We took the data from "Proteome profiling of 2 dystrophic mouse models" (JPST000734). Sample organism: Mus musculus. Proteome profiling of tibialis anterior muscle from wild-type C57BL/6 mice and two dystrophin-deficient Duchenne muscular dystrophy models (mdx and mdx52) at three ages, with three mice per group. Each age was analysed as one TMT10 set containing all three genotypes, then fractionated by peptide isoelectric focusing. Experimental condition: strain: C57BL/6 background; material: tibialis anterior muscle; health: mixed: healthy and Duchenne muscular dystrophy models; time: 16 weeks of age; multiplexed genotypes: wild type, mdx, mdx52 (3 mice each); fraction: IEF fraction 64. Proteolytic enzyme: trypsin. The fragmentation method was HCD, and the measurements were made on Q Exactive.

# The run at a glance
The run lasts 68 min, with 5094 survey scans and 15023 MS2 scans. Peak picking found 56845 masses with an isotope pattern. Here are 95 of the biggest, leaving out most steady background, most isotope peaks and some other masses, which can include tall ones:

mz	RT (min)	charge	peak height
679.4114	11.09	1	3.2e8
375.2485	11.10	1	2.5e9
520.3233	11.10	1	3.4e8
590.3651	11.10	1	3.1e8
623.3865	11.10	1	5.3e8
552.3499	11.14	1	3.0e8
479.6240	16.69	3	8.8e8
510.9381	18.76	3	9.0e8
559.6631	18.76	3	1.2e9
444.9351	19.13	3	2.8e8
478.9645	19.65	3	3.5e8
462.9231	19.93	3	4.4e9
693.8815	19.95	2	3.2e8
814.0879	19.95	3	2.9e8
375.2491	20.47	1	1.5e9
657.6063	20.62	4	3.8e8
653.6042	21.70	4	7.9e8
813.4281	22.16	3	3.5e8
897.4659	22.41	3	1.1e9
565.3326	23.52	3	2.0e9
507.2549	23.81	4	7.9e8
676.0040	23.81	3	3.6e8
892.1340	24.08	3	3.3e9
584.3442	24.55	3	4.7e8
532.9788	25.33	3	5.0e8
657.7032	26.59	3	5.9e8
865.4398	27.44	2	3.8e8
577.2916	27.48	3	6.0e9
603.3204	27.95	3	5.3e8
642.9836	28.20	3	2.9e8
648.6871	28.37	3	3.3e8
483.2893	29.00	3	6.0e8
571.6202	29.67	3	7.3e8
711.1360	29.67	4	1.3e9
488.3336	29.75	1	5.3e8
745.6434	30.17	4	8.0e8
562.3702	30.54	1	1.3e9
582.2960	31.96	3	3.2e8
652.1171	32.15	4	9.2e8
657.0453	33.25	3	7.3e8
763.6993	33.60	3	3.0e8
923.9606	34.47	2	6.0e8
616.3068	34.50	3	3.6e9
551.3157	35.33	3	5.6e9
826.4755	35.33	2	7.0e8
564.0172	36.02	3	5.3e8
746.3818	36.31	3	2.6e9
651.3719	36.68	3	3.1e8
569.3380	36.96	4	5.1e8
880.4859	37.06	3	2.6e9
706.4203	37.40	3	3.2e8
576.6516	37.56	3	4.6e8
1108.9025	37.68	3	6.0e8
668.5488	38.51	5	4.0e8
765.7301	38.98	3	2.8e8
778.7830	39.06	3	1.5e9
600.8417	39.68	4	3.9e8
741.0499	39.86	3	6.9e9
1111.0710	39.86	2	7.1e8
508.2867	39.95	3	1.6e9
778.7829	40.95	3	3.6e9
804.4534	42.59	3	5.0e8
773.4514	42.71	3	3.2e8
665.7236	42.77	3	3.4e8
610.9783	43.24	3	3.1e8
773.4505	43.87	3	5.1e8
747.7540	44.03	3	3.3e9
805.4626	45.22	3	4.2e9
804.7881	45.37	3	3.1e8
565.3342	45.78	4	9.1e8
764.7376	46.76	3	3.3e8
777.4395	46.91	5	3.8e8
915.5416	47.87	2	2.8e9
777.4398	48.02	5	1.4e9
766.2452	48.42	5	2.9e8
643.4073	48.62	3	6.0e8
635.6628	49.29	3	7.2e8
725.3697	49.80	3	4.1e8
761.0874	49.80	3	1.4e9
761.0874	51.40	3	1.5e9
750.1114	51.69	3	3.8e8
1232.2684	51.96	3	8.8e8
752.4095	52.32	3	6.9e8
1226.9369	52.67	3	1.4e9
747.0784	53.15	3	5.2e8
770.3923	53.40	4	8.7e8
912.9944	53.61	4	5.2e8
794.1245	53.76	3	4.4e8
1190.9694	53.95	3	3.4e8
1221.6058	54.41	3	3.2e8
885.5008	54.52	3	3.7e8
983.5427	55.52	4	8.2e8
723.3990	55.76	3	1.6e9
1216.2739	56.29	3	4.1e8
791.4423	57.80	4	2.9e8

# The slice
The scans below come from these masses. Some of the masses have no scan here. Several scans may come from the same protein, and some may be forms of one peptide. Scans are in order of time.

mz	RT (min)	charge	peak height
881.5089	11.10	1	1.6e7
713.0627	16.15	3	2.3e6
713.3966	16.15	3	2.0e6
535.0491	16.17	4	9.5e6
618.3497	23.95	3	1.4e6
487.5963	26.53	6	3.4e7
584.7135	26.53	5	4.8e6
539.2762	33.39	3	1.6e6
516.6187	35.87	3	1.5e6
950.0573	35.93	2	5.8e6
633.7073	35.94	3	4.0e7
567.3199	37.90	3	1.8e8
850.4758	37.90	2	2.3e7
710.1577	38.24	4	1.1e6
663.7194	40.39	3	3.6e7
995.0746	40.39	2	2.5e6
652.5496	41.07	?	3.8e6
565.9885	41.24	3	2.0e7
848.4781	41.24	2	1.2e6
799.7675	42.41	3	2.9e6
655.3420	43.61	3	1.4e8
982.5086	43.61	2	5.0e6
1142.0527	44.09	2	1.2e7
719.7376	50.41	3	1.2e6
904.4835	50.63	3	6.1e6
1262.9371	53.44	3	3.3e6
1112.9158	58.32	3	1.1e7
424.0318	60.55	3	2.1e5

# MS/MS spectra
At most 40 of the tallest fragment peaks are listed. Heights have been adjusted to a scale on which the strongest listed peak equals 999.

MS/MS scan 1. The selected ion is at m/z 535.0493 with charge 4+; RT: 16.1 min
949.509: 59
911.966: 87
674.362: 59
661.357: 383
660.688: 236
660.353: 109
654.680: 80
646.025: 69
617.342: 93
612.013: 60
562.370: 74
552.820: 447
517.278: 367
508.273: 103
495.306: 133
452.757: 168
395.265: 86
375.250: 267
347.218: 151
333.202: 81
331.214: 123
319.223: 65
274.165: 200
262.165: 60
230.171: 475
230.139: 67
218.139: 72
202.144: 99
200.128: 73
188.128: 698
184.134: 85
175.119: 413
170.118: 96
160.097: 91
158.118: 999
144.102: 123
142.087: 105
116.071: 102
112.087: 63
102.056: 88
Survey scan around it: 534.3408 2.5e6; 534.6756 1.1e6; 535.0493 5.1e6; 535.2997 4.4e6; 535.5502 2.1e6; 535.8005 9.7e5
Match: [+229.1629]-TTK[+229.1629]AEDENEK[+229.1629]ER, probability 99%
From: Proteasome adapter and scaffold protein ECM29 (Ecpas, Q6PDI5)
Marked peaks:
175.119  y1
452.757  y5 2+
517.278  y6 2+
395.265  b3 2+
495.306  b5 2+
552.820  b6 2+
617.342  b7 2+
674.362  b8 2+
612.013  b10 3+
508.273  y6-H2O 2+
102.056  immonium E
112.087  immonium R-NH3
230.171  cleaved tag

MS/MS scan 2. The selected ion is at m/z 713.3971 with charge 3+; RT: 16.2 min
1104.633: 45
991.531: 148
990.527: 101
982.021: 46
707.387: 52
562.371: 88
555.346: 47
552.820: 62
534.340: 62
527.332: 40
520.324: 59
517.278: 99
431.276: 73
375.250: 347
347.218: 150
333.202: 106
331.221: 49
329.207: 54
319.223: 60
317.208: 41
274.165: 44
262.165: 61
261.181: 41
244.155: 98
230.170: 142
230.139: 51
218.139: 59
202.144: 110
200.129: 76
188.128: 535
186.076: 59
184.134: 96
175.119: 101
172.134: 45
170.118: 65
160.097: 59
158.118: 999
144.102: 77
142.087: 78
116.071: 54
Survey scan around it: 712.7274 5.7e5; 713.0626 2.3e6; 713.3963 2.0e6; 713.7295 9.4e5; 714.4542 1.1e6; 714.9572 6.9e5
Match: [+229.1629]-TTK[+229.1629]AEDENEK[+229.1629]ER as its M+1 isotope, probability 50% or other, probability 50%
From: Proteasome adapter and scaffold protein ECM29 (Ecpas, Q6PDI5), if the peptide is right
Marked peaks:
175.119  y1
517.278  y6 2+
331.221  b1
1104.633  b6
552.820  b6 2+
707.387  precursor-NH3 3+
230.170  cleaved tag

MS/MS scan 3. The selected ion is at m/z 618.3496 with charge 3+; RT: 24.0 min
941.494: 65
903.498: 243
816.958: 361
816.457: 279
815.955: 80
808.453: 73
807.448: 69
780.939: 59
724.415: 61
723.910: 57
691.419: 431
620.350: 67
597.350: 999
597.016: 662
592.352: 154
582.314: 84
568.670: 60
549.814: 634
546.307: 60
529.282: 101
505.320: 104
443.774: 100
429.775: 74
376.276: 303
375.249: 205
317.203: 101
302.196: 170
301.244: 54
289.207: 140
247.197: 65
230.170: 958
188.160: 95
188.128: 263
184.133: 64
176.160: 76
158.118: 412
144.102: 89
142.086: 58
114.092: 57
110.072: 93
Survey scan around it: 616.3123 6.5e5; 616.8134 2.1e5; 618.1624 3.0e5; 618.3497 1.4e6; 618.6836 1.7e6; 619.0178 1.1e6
Match: [+229.1629]-SM[+15.9949]EK[+229.1629]PDVSEK[+229.1629], probability 99%
From: PHD finger protein 3 (Phf3, B2RQG2)
Marked peaks:
376.276  y1
505.320  y2
592.352  y3
691.419  y4
903.498  y6
317.203  b1
529.282  b3-CH4SO
289.207  a1
597.016  precursor-CH4SO 3+
230.170  cleaved tag
597.350  precursor-CH4SO 3+ isotope

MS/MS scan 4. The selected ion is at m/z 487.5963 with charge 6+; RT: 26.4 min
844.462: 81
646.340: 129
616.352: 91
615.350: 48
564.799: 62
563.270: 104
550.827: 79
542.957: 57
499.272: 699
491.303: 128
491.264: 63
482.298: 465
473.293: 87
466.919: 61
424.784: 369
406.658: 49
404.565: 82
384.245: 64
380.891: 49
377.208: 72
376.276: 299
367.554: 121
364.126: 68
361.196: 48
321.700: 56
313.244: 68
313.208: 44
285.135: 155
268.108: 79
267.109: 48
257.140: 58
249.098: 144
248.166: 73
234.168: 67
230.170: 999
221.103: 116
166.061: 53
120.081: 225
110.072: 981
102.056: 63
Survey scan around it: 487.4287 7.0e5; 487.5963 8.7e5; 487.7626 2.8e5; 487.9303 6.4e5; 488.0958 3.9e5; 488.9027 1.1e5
Match: [+229.1629]-M[+15.9949]ADFHK[+229.1629]EELDEHDK[+229.1629]DK[+229.1629] as its M+1 isotope, probability 99%
From: Thyroid hormone receptor-associated protein 3 (Thrap3, Q569Z6)
Marked peaks:
376.276  y1
491.303  y2
424.784  y3 2+
482.298  y4 2+
550.827  y5 2+
367.554  y5 3+
615.350  y6 2+
377.208  b1
563.270  b3
473.293  y2-H2O
384.245  b2-CH4SO
499.272  b3-CH4SO
646.340  b4-CH4SO
249.098  int. EH-H2O
257.140  int. FH-CO
267.109  int. EH
285.135  int. FH
616.352  int. K[+229.1629]EE
102.056  immonium E
110.072  immonium H
120.081  immonium F
230.170  cleaved tag

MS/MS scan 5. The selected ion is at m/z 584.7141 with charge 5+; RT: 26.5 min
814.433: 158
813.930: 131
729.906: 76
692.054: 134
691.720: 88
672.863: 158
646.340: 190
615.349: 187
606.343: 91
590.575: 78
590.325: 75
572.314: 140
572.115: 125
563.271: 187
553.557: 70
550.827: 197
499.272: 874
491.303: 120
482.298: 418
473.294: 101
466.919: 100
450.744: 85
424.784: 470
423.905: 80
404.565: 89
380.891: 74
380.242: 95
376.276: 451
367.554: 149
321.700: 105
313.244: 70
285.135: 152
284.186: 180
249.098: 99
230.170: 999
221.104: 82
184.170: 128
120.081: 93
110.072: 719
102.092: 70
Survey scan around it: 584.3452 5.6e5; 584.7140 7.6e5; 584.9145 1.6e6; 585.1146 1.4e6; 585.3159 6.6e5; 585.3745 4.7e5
Match: [+229.1629]-M[+15.9949]ADFHK[+229.1629]EELDEHDK[+229.1629]DK[+229.1629], probability 99%
From: Thyroid hormone receptor-associated protein 3 (Thrap3, Q569Z6)
Marked peaks:
376.276  y1
491.303  y2
424.784  y3 2+
482.298  y4 2+
550.827  y5 2+
367.554  y5 3+
615.349  y6 2+
672.863  y7 2+
691.720  y11 3+
563.271  b3
473.294  y2-H2O
606.343  y6-H2O 2+
499.272  b3-CH4SO
646.340  b4-CH4SO
285.135  int. FH
110.072  immonium H
120.081  immonium F
230.170  cleaved tag
692.054  y11 3+ isotope

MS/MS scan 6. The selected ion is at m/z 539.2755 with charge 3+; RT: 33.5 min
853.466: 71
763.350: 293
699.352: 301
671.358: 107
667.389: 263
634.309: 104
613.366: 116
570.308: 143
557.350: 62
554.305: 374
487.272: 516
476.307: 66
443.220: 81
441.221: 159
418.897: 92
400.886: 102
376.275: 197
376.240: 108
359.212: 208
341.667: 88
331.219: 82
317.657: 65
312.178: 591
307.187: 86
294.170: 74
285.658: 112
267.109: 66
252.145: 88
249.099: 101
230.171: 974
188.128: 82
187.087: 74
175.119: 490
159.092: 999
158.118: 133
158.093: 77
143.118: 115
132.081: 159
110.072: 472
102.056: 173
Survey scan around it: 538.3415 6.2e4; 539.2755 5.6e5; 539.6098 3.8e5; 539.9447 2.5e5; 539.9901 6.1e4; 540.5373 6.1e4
Match: [+229.1629]-EQM[+15.9949]EWLIEHR, probability 99%
From: Cullin-5 (Cul5, Q9D5V5)
Marked peaks:
175.119  y1
312.178  y2
441.221  y3
554.305  y4
667.389  y5
853.466  y6
359.212  b1
487.272  b2
634.309  b3
763.350  b4
158.093  y1-NH3
294.170  y2-H2O
570.308  b3-CH4SO
699.352  b4-CH4SO
331.219  a1
249.099  int. EH-H2O
267.109  int. EH
102.056  immonium E
110.072  immonium H
159.092  immonium W
230.171  cleaved tag

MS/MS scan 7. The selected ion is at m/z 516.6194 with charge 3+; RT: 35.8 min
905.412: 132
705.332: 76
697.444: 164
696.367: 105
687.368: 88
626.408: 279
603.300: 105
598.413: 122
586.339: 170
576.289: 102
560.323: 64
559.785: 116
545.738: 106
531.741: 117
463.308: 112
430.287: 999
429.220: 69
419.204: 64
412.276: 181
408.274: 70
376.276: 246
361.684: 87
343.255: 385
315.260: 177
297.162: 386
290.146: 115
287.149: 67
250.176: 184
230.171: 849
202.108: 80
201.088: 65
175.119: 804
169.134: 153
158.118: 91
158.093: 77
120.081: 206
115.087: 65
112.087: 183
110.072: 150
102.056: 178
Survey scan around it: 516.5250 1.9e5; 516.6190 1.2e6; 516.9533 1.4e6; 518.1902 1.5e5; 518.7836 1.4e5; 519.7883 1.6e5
Match: [+229.1629]-LSPVAEEFRDR, probability 99%
From: Apolipoprotein A-I (Apoa1, Q00623)
Marked peaks:
175.119  y1
290.146  y2
297.162  y4 2+
361.684  y5 2+
559.785  y9 2+
603.300  y10 2+
343.255  b1
430.287  b2
626.408  b4
697.444  b5
687.368  b10 2+
158.093  y1-NH3
429.220  y3-NH3
576.289  y4-NH3
705.332  y5-NH3
905.412  y7-NH3
412.276  b2-H2O
315.260  a1
598.413  a4
201.088  int. AE
419.204  int. FRD
102.056  immonium E
112.087  immonium R-NH3
120.081  immonium F
230.171  cleaved tag

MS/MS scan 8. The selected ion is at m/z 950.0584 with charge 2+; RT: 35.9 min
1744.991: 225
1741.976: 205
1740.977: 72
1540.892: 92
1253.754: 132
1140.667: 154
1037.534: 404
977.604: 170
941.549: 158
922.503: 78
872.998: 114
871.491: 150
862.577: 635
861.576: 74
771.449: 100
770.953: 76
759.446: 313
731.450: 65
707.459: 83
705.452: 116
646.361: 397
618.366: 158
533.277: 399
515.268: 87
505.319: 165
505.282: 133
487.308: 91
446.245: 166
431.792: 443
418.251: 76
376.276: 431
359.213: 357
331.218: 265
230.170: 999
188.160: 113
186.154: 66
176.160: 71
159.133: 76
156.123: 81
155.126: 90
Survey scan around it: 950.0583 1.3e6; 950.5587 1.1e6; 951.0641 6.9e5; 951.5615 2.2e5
Match: [+229.1629]-ESSLLYDK[+229.1629]EK[+229.1629], probability 99%
From: Endoplasmic reticulum aminopeptidase 1 (Erap1, Q9EQH2)
Marked peaks:
376.276  y1
505.319  y2
862.577  y3
977.604  y4
1140.667  y5
1253.754  y6
1540.892  y9
770.953  y9 2+
359.213  b1
446.245  b2
533.277  b3
646.361  b4
759.446  b5
922.503  b6
1037.534  b7
487.308  y2-H2O
515.268  b3-H2O
331.218  a1
418.251  a2
505.282  a3
618.366  a4
731.450  a5
941.549  precursor-NH3 2+
230.170  cleaved tag
771.449  y9 2+ isotope

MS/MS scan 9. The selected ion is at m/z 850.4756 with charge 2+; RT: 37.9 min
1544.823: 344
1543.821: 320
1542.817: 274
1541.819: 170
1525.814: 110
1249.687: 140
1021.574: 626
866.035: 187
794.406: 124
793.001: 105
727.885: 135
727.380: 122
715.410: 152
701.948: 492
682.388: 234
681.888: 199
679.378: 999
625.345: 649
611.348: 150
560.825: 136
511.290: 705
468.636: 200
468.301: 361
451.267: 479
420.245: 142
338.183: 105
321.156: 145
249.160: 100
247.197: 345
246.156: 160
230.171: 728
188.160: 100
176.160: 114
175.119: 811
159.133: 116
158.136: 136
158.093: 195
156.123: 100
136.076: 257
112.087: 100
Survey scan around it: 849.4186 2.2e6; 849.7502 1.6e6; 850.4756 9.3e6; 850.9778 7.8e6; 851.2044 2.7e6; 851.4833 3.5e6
Match: [+229.1629]-W[+3.9949]K[+229.1629]EDVELYR, probability 90%
From: Apolipoprotein A-I (Apoa1, Q00623)
Marked peaks:
175.119  y1
338.183  y2
451.267  y3
679.378  y5
794.406  y6
420.245  b1
1021.574  b4
511.290  b4 2+
560.825  b5 2+
1249.687  b6
625.345  b6 2+
681.888  b7 2+
158.093  y1-NH3
321.156  y2-NH3
112.087  immonium R-NH3
136.076  immonium Y
230.171  cleaved tag
682.388  b7 2+ isotope

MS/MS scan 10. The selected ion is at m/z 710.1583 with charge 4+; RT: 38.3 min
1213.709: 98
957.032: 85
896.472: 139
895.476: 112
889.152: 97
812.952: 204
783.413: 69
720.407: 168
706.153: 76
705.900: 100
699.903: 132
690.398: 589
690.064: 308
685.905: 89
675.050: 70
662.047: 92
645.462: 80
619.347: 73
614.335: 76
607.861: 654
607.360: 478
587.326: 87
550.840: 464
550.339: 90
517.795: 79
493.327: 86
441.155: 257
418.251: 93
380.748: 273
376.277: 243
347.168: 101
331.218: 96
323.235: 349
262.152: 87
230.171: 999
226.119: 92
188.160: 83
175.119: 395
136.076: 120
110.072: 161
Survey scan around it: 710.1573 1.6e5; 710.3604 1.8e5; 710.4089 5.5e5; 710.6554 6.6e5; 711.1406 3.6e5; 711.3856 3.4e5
Match: [+229.1629]-TSPLK[+229.1629]DNPSPEPQLDDIK[+229.1629]R, probability 99%
From: ELL-associated factor 1 (Eaf1, Q9D4C5)
Marked peaks:
175.119  y1
645.462  y3
323.235  y3 2+
380.748  y4 2+
1213.709  y8
607.360  y8 2+
720.407  y10 2+
331.218  b1
418.251  b2
493.327  b5 2+
550.840  b6 2+
607.861  b7 2+
699.903  b9 2+
812.952  b11 2+
705.900  precursor-NH3 4+
226.119  int. PQ
230.171  cleaved tag
706.153  precursor-NH3 4+ isotope

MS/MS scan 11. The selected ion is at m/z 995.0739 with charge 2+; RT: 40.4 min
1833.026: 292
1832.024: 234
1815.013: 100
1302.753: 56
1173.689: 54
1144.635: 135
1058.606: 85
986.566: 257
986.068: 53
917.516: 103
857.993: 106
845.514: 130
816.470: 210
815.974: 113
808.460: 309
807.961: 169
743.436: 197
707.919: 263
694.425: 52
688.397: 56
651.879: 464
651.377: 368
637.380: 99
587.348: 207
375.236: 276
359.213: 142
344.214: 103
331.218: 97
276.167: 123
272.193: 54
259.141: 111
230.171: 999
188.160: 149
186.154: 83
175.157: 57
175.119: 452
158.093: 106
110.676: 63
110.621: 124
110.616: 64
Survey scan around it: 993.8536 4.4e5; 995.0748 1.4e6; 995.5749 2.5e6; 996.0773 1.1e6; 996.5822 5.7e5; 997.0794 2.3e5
Match: [+229.1629]-EK[+229.1629]ESLQQLAEVTR, probability 99%
From: Glucosidase 2 subunit beta (Prkcsh, O08795)
Marked peaks:
175.119  y1
276.167  y2
375.236  y3
688.397  y6
1144.635  y10
815.974  y12 2+
359.213  b1
845.514  b3
1173.689  b6
587.348  b6 2+
651.377  b7 2+
707.919  b8 2+
743.436  b9 2+
807.961  b10 2+
1815.013  b12
158.093  y1-NH3
259.141  y2-NH3
331.218  a1
986.068  precursor-H2O 2+
986.566  precursor-NH3 2+
230.171  cleaved tag
651.879  b7 2+ isotope
808.460  b10 2+ isotope
816.470  y12 2+ isotope

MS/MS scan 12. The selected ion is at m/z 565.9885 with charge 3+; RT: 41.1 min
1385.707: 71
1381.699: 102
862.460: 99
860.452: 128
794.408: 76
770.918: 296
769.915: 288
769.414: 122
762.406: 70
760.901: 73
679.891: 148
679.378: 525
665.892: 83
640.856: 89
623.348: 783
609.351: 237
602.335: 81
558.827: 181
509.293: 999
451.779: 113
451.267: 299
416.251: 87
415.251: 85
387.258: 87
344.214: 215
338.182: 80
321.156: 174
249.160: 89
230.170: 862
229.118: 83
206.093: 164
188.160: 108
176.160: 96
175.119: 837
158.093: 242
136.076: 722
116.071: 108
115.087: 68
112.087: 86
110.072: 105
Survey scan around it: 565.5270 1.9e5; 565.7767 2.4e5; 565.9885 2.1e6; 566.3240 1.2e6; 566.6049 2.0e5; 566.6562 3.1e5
Against scan 9, the neutral mass is about 3.99 Da lighter. Shared peaks include scan 9's y1, y2, y3, y5 and y6. Shifted by that mass, divided by the ion's charge: that scan's b1 to 416.251, b4 2+ to 509.293, b5 2+ to 558.827, b6 2+ to 623.348, b7 2+ to 679.891.
Match: [+229.1629]-WK[+229.1629]EDVELYR, probability 99%
From: Apolipoprotein A-I (Apoa1, Q00623)
Marked peaks:
175.119  y1
338.182  y2
451.267  y3
679.378  y5
794.408  y6
640.856  y8 2+
416.251  b1
387.258  b2 2+
451.779  b3 2+
509.293  b4 2+
558.827  b5 2+
623.348  b6 2+
679.891  b7 2+
158.093  y1-NH3
321.156  y2-NH3
229.118  int. VE
602.335  int. K[+229.1629]ED
112.087  immonium R-NH3
136.076  immonium Y
230.170  cleaved tag

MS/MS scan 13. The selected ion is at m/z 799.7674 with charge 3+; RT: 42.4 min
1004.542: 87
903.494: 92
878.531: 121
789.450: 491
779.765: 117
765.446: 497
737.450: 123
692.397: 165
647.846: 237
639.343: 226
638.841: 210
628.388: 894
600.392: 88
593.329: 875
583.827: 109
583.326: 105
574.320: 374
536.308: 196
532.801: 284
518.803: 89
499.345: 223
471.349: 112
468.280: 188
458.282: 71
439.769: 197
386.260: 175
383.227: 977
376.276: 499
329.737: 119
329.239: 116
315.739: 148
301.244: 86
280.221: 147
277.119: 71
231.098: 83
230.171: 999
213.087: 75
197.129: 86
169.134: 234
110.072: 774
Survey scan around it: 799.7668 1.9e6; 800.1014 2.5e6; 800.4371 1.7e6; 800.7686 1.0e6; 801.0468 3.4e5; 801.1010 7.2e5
Match: [+229.1629]-VGIEHIGETEVTNPVGC[+57.0215]K[+229.1629], probability 99%
From: E3 SUMO-protein ligase RanBP2 (Ranbp2, Q9ERU9)
Marked peaks:
376.276  y1
536.308  y2
593.329  y3
692.397  y4
789.450  y5
903.494  y6
1004.542  y7
329.239  b1
386.260  b2
499.345  b3
628.388  b4
765.446  b5
383.227  b5 2+
878.531  b6
439.769  b6 2+
468.280  b7 2+
532.801  b8 2+
583.326  b9 2+
647.846  b10 2+
574.320  b9-H2O 2+
638.841  b10-H2O 2+
301.244  a1
471.349  a3
600.392  a4
737.450  a5
169.134  int. PV-CO
197.129  int. PV
213.087  int. ET-H2O
231.098  int. ET
110.072  immonium H
230.171  cleaved tag
583.827  b9 2+ isotope
639.343  b10-H2O 2+ isotope

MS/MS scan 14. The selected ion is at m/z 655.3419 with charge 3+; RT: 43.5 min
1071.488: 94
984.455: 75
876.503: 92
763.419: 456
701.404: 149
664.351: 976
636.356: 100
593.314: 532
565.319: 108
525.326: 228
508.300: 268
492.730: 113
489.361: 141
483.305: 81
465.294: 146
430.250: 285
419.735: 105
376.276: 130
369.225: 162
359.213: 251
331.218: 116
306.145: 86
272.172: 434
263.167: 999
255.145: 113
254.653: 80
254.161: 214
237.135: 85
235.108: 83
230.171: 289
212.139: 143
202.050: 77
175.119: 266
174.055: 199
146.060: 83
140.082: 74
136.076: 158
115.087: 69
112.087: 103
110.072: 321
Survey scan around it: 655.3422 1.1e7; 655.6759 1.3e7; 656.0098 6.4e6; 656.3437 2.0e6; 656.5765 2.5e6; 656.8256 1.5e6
Match: [+229.1629]-EAYAVLSW[+31.9898]EEPRPR, probability 85% or other, probability 15%
From: Myomesin-3 (Myom3, A2ABU4)
Marked peaks:
175.119  y1
272.172  y2
525.326  y4
263.167  y4 2+
359.213  b1
430.250  b2
593.314  b3
664.351  b4
763.419  b5
876.503  b6
254.161  y2-H2O
255.145  y2-NH3
508.300  y4-NH3
254.653  y4-NH3 2+
636.356  y5-H2O
984.455  y7-NH3
492.730  y7-NH3 2+
1071.488  y8-NH3
331.218  a1
565.319  a3
235.108  int. AY
306.145  int. AYA
112.087  immonium R-NH3
136.076  immonium Y
230.171  cleaved tag

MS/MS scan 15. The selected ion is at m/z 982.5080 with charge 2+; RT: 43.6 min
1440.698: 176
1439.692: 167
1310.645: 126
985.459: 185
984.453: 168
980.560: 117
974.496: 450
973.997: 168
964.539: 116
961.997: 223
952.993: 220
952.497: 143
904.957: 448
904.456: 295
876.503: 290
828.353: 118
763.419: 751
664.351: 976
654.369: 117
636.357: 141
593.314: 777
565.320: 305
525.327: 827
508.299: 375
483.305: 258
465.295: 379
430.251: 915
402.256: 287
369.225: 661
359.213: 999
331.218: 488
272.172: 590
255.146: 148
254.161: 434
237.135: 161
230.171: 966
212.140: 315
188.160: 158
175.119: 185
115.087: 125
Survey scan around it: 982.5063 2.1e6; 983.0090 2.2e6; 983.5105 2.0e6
The same neutral mass as scan 14, at another charge and at about the same time. Shared peaks include scan 14's b2, b3, b4, b5, b6, y1, y2 and y4.
Match: [+229.1629]-EAYAVLSW[+31.9898]EEPRPR, probability 90%
From: Myomesin-3 (Myom3, A2ABU4)
Marked peaks:
175.119  y1
272.172  y2
525.327  y4
654.369  y5
359.213  b1
430.251  b2
593.314  b3
664.351  b4
763.419  b5
876.503  b6
1310.645  b9
1439.692  b10
254.161  y2-H2O
255.146  y2-NH3
508.299  y4-NH3
636.357  y5-H2O
984.453  y7-NH3
331.218  a1
402.256  a2
565.320  a3
973.997  precursor-NH3 2+
230.171  cleaved tag
985.459  y7-NH3 isotope
1440.698  b10 isotope

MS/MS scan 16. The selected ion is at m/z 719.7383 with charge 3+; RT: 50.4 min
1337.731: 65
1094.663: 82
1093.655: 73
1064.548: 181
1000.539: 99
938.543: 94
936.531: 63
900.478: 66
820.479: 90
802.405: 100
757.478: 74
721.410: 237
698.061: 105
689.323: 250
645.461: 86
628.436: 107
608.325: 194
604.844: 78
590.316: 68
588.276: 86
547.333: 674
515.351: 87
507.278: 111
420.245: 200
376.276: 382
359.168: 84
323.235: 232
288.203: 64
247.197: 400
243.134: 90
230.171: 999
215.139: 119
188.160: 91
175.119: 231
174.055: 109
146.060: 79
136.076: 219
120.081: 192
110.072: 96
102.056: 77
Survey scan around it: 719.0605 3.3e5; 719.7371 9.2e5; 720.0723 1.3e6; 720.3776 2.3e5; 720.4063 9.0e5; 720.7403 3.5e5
Match: [+229.1629]-W[+3.9949]STLVEDYGVELRK[+229.1629], probability 90%
From: 26S proteasome non-ATPase regulatory subunit 12 (Psmd12, Q9D8W5)
Marked peaks:
376.276  y1
645.461  y3
323.235  y3 2+
1093.655  y7
547.333  y7 2+
604.844  y8 2+
1337.731  y9
420.245  b1
507.278  b2
608.325  b3
721.410  b4
820.479  b5
1064.548  b7
515.351  y2-NH3
628.436  y3-NH3
757.478  y4-NH3
590.316  b3-H2O
215.139  int. TL
243.134  int. EL
102.056  immonium E
136.076  immonium Y
230.171  cleaved tag
1094.663  y7 isotope

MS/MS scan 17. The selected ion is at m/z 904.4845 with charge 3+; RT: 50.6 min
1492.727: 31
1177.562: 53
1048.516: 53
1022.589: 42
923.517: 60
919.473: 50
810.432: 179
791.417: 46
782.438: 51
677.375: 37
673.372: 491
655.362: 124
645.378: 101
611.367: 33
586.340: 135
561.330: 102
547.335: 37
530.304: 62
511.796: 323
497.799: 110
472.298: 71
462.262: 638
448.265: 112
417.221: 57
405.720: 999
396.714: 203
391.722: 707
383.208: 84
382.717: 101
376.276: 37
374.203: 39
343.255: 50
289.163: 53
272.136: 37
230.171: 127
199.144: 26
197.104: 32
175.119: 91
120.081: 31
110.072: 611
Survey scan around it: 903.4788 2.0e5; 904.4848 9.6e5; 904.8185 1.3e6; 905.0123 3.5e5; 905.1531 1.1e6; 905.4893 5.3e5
Match: [+229.1629]-LENSHLVVVNSLEEQNFLQNR, probability 99%
From: C-type lectin domain family 10 member A (Clec10a, P49300)
Marked peaks:
175.119  y1
289.163  y2
417.221  y3
530.304  y4
677.375  y5
791.417  y6
919.473  y7
1048.516  y8
1177.562  y9
343.255  b1
472.298  b2
586.340  b3
673.372  b4
810.432  b5
405.720  b5 2+
923.517  b6
462.262  b6 2+
1022.589  b7
511.796  b7 2+
561.330  b8 2+
272.136  y2-NH3
655.362  b4-H2O
396.714  b5-H2O 2+
645.378  a4
782.438  a5
199.144  int. VV
110.072  immonium H
120.081  immonium F
230.171  cleaved tag

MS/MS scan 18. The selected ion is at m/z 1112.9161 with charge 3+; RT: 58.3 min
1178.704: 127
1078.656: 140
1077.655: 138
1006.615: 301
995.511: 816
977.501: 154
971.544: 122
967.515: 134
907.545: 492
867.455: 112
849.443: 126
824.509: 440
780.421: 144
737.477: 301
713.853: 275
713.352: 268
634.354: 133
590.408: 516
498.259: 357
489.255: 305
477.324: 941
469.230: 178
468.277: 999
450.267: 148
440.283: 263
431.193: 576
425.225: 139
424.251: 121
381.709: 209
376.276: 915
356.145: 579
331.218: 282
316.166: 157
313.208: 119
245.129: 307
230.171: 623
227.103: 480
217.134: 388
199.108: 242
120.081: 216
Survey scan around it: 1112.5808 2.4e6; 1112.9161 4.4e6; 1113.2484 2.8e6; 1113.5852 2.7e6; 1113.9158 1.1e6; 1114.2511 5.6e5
Match: [+229.1629]-THPSQSQPFADLSPEELTAVM[+15.9949]SFLTK[+229.1629] as its M+1 isotope, probability 90%
From: Amine oxidase [copper-containing] 3 (Aoc3, O70423)
Marked peaks:
376.276  y1
477.324  y2
590.408  y3
737.477  y4
824.509  y5
971.544  y6
331.218  b1
468.277  b2
780.421  b5
867.455  b6
995.511  b7
498.259  b7 2+
713.352  b11 2+
907.545  y6-CH4SO
1006.615  y7-CH4SO
1077.655  y8-CH4SO
1178.704  y9-CH4SO
450.267  b2-H2O
634.354  b4-H2O
381.709  b5-H2O 2+
849.443  b6-H2O
425.225  b6-H2O 2+
977.501  b7-H2O
489.255  b7-H2O 2+
440.283  a2
967.515  a7
199.108  int. PE-CO
217.134  int. PF-CO
227.103  int. PE
245.129  int. PF
316.166  int. PFA
356.145  int. PEE
431.193  int. PFAD
469.230  int. PEEL
120.081  immonium F
230.171  cleaved tag
713.853  b11 2+ isotope
1078.656  y8-CH4SO isotope

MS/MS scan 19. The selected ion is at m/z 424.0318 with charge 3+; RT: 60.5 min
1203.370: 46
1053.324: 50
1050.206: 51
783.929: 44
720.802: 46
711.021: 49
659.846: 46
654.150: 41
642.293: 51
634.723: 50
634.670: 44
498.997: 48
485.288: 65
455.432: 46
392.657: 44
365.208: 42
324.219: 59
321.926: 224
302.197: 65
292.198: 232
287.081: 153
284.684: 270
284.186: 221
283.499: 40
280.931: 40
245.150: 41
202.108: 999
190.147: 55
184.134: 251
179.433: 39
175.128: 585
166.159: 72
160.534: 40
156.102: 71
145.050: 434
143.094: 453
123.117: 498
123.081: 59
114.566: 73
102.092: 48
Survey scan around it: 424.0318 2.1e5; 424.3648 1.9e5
Match: none found

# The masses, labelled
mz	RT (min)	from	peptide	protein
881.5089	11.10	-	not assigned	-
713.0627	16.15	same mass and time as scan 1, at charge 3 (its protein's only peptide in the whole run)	[+229.1629]-TTK[+229.1629]AEDENEK[+229.1629]ER	Ecpas (rests on one peptide)
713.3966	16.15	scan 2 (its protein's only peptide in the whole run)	[+229.1629]-TTK[+229.1629]AEDENEK[+229.1629]ER as its M+1 isotope (uncertain)	Ecpas, if the peptide is right (rests on one peptide)
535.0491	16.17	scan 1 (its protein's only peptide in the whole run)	[+229.1629]-TTK[+229.1629]AEDENEK[+229.1629]ER	Ecpas (rests on one peptide)
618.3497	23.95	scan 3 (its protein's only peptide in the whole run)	[+229.1629]-SM[+15.9949]EK[+229.1629]PDVSEK[+229.1629]	Phf3 (rests on one peptide)
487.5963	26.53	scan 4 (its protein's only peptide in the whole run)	[+229.1629]-M[+15.9949]ADFHK[+229.1629]EELDEHDK[+229.1629]DK[+229.1629] as its M+1 isotope	Thrap3 (rests on one peptide)
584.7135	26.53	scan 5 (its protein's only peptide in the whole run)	[+229.1629]-M[+15.9949]ADFHK[+229.1629]EELDEHDK[+229.1629]DK[+229.1629]	Thrap3 (rests on one peptide)
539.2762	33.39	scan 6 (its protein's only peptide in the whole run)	[+229.1629]-EQM[+15.9949]EWLIEHR	Cul5 (rests on one peptide)
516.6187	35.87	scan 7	[+229.1629]-LSPVAEEFRDR	Apoa1
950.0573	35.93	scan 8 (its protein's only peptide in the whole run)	[+229.1629]-ESSLLYDK[+229.1629]EK[+229.1629]	Erap1 (rests on one peptide)
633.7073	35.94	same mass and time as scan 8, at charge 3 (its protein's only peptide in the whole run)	[+229.1629]-ESSLLYDK[+229.1629]EK[+229.1629]	Erap1 (rests on one peptide)
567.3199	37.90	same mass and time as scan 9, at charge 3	[+229.1629]-W[+3.9949]K[+229.1629]EDVELYR	Apoa1
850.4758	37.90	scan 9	[+229.1629]-W[+3.9949]K[+229.1629]EDVELYR	Apoa1
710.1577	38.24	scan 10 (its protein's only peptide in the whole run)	[+229.1629]-TSPLK[+229.1629]DNPSPEPQLDDIK[+229.1629]R	Eaf1 (rests on one peptide)
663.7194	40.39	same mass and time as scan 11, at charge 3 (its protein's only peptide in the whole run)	[+229.1629]-EK[+229.1629]ESLQQLAEVTR	Prkcsh (rests on one peptide)
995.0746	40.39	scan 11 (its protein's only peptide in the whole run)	[+229.1629]-EK[+229.1629]ESLQQLAEVTR	Prkcsh (rests on one peptide)
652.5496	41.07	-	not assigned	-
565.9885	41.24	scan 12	[+229.1629]-WK[+229.1629]EDVELYR	Apoa1
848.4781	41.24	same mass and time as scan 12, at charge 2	[+229.1629]-WK[+229.1629]EDVELYR	Apoa1
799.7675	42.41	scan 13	[+229.1629]-VGIEHIGETEVTNPVGC[+57.0215]K[+229.1629]	Ranbp2
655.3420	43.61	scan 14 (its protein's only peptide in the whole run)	[+229.1629]-EAYAVLSW[+31.9898]EEPRPR	Myom3 (rests on one peptide)
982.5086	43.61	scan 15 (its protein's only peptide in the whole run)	[+229.1629]-EAYAVLSW[+31.9898]EEPRPR	Myom3 (rests on one peptide)
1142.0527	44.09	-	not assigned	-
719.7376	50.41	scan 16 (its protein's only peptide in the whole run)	[+229.1629]-W[+3.9949]STLVEDYGVELRK[+229.1629]	Psmd12 (rests on one peptide)
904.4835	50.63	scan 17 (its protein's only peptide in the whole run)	[+229.1629]-LENSHLVVVNSLEEQNFLQNR	Clec10a (rests on one peptide)
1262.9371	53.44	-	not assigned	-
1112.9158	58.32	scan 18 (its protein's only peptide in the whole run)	[+229.1629]-THPSQSQPFADLSPEELTAVM[+15.9949]SFLTK[+229.1629] as its M+1 isotope	Aoc3 (rests on one peptide)
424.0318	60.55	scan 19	not assigned	-

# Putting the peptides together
- Scans 7, 9 and 12: 2 peptides of Apolipoprotein A-I (Apoa1, Q00623). These scans cover residues 131-139 and 164-174 of its 264 residues.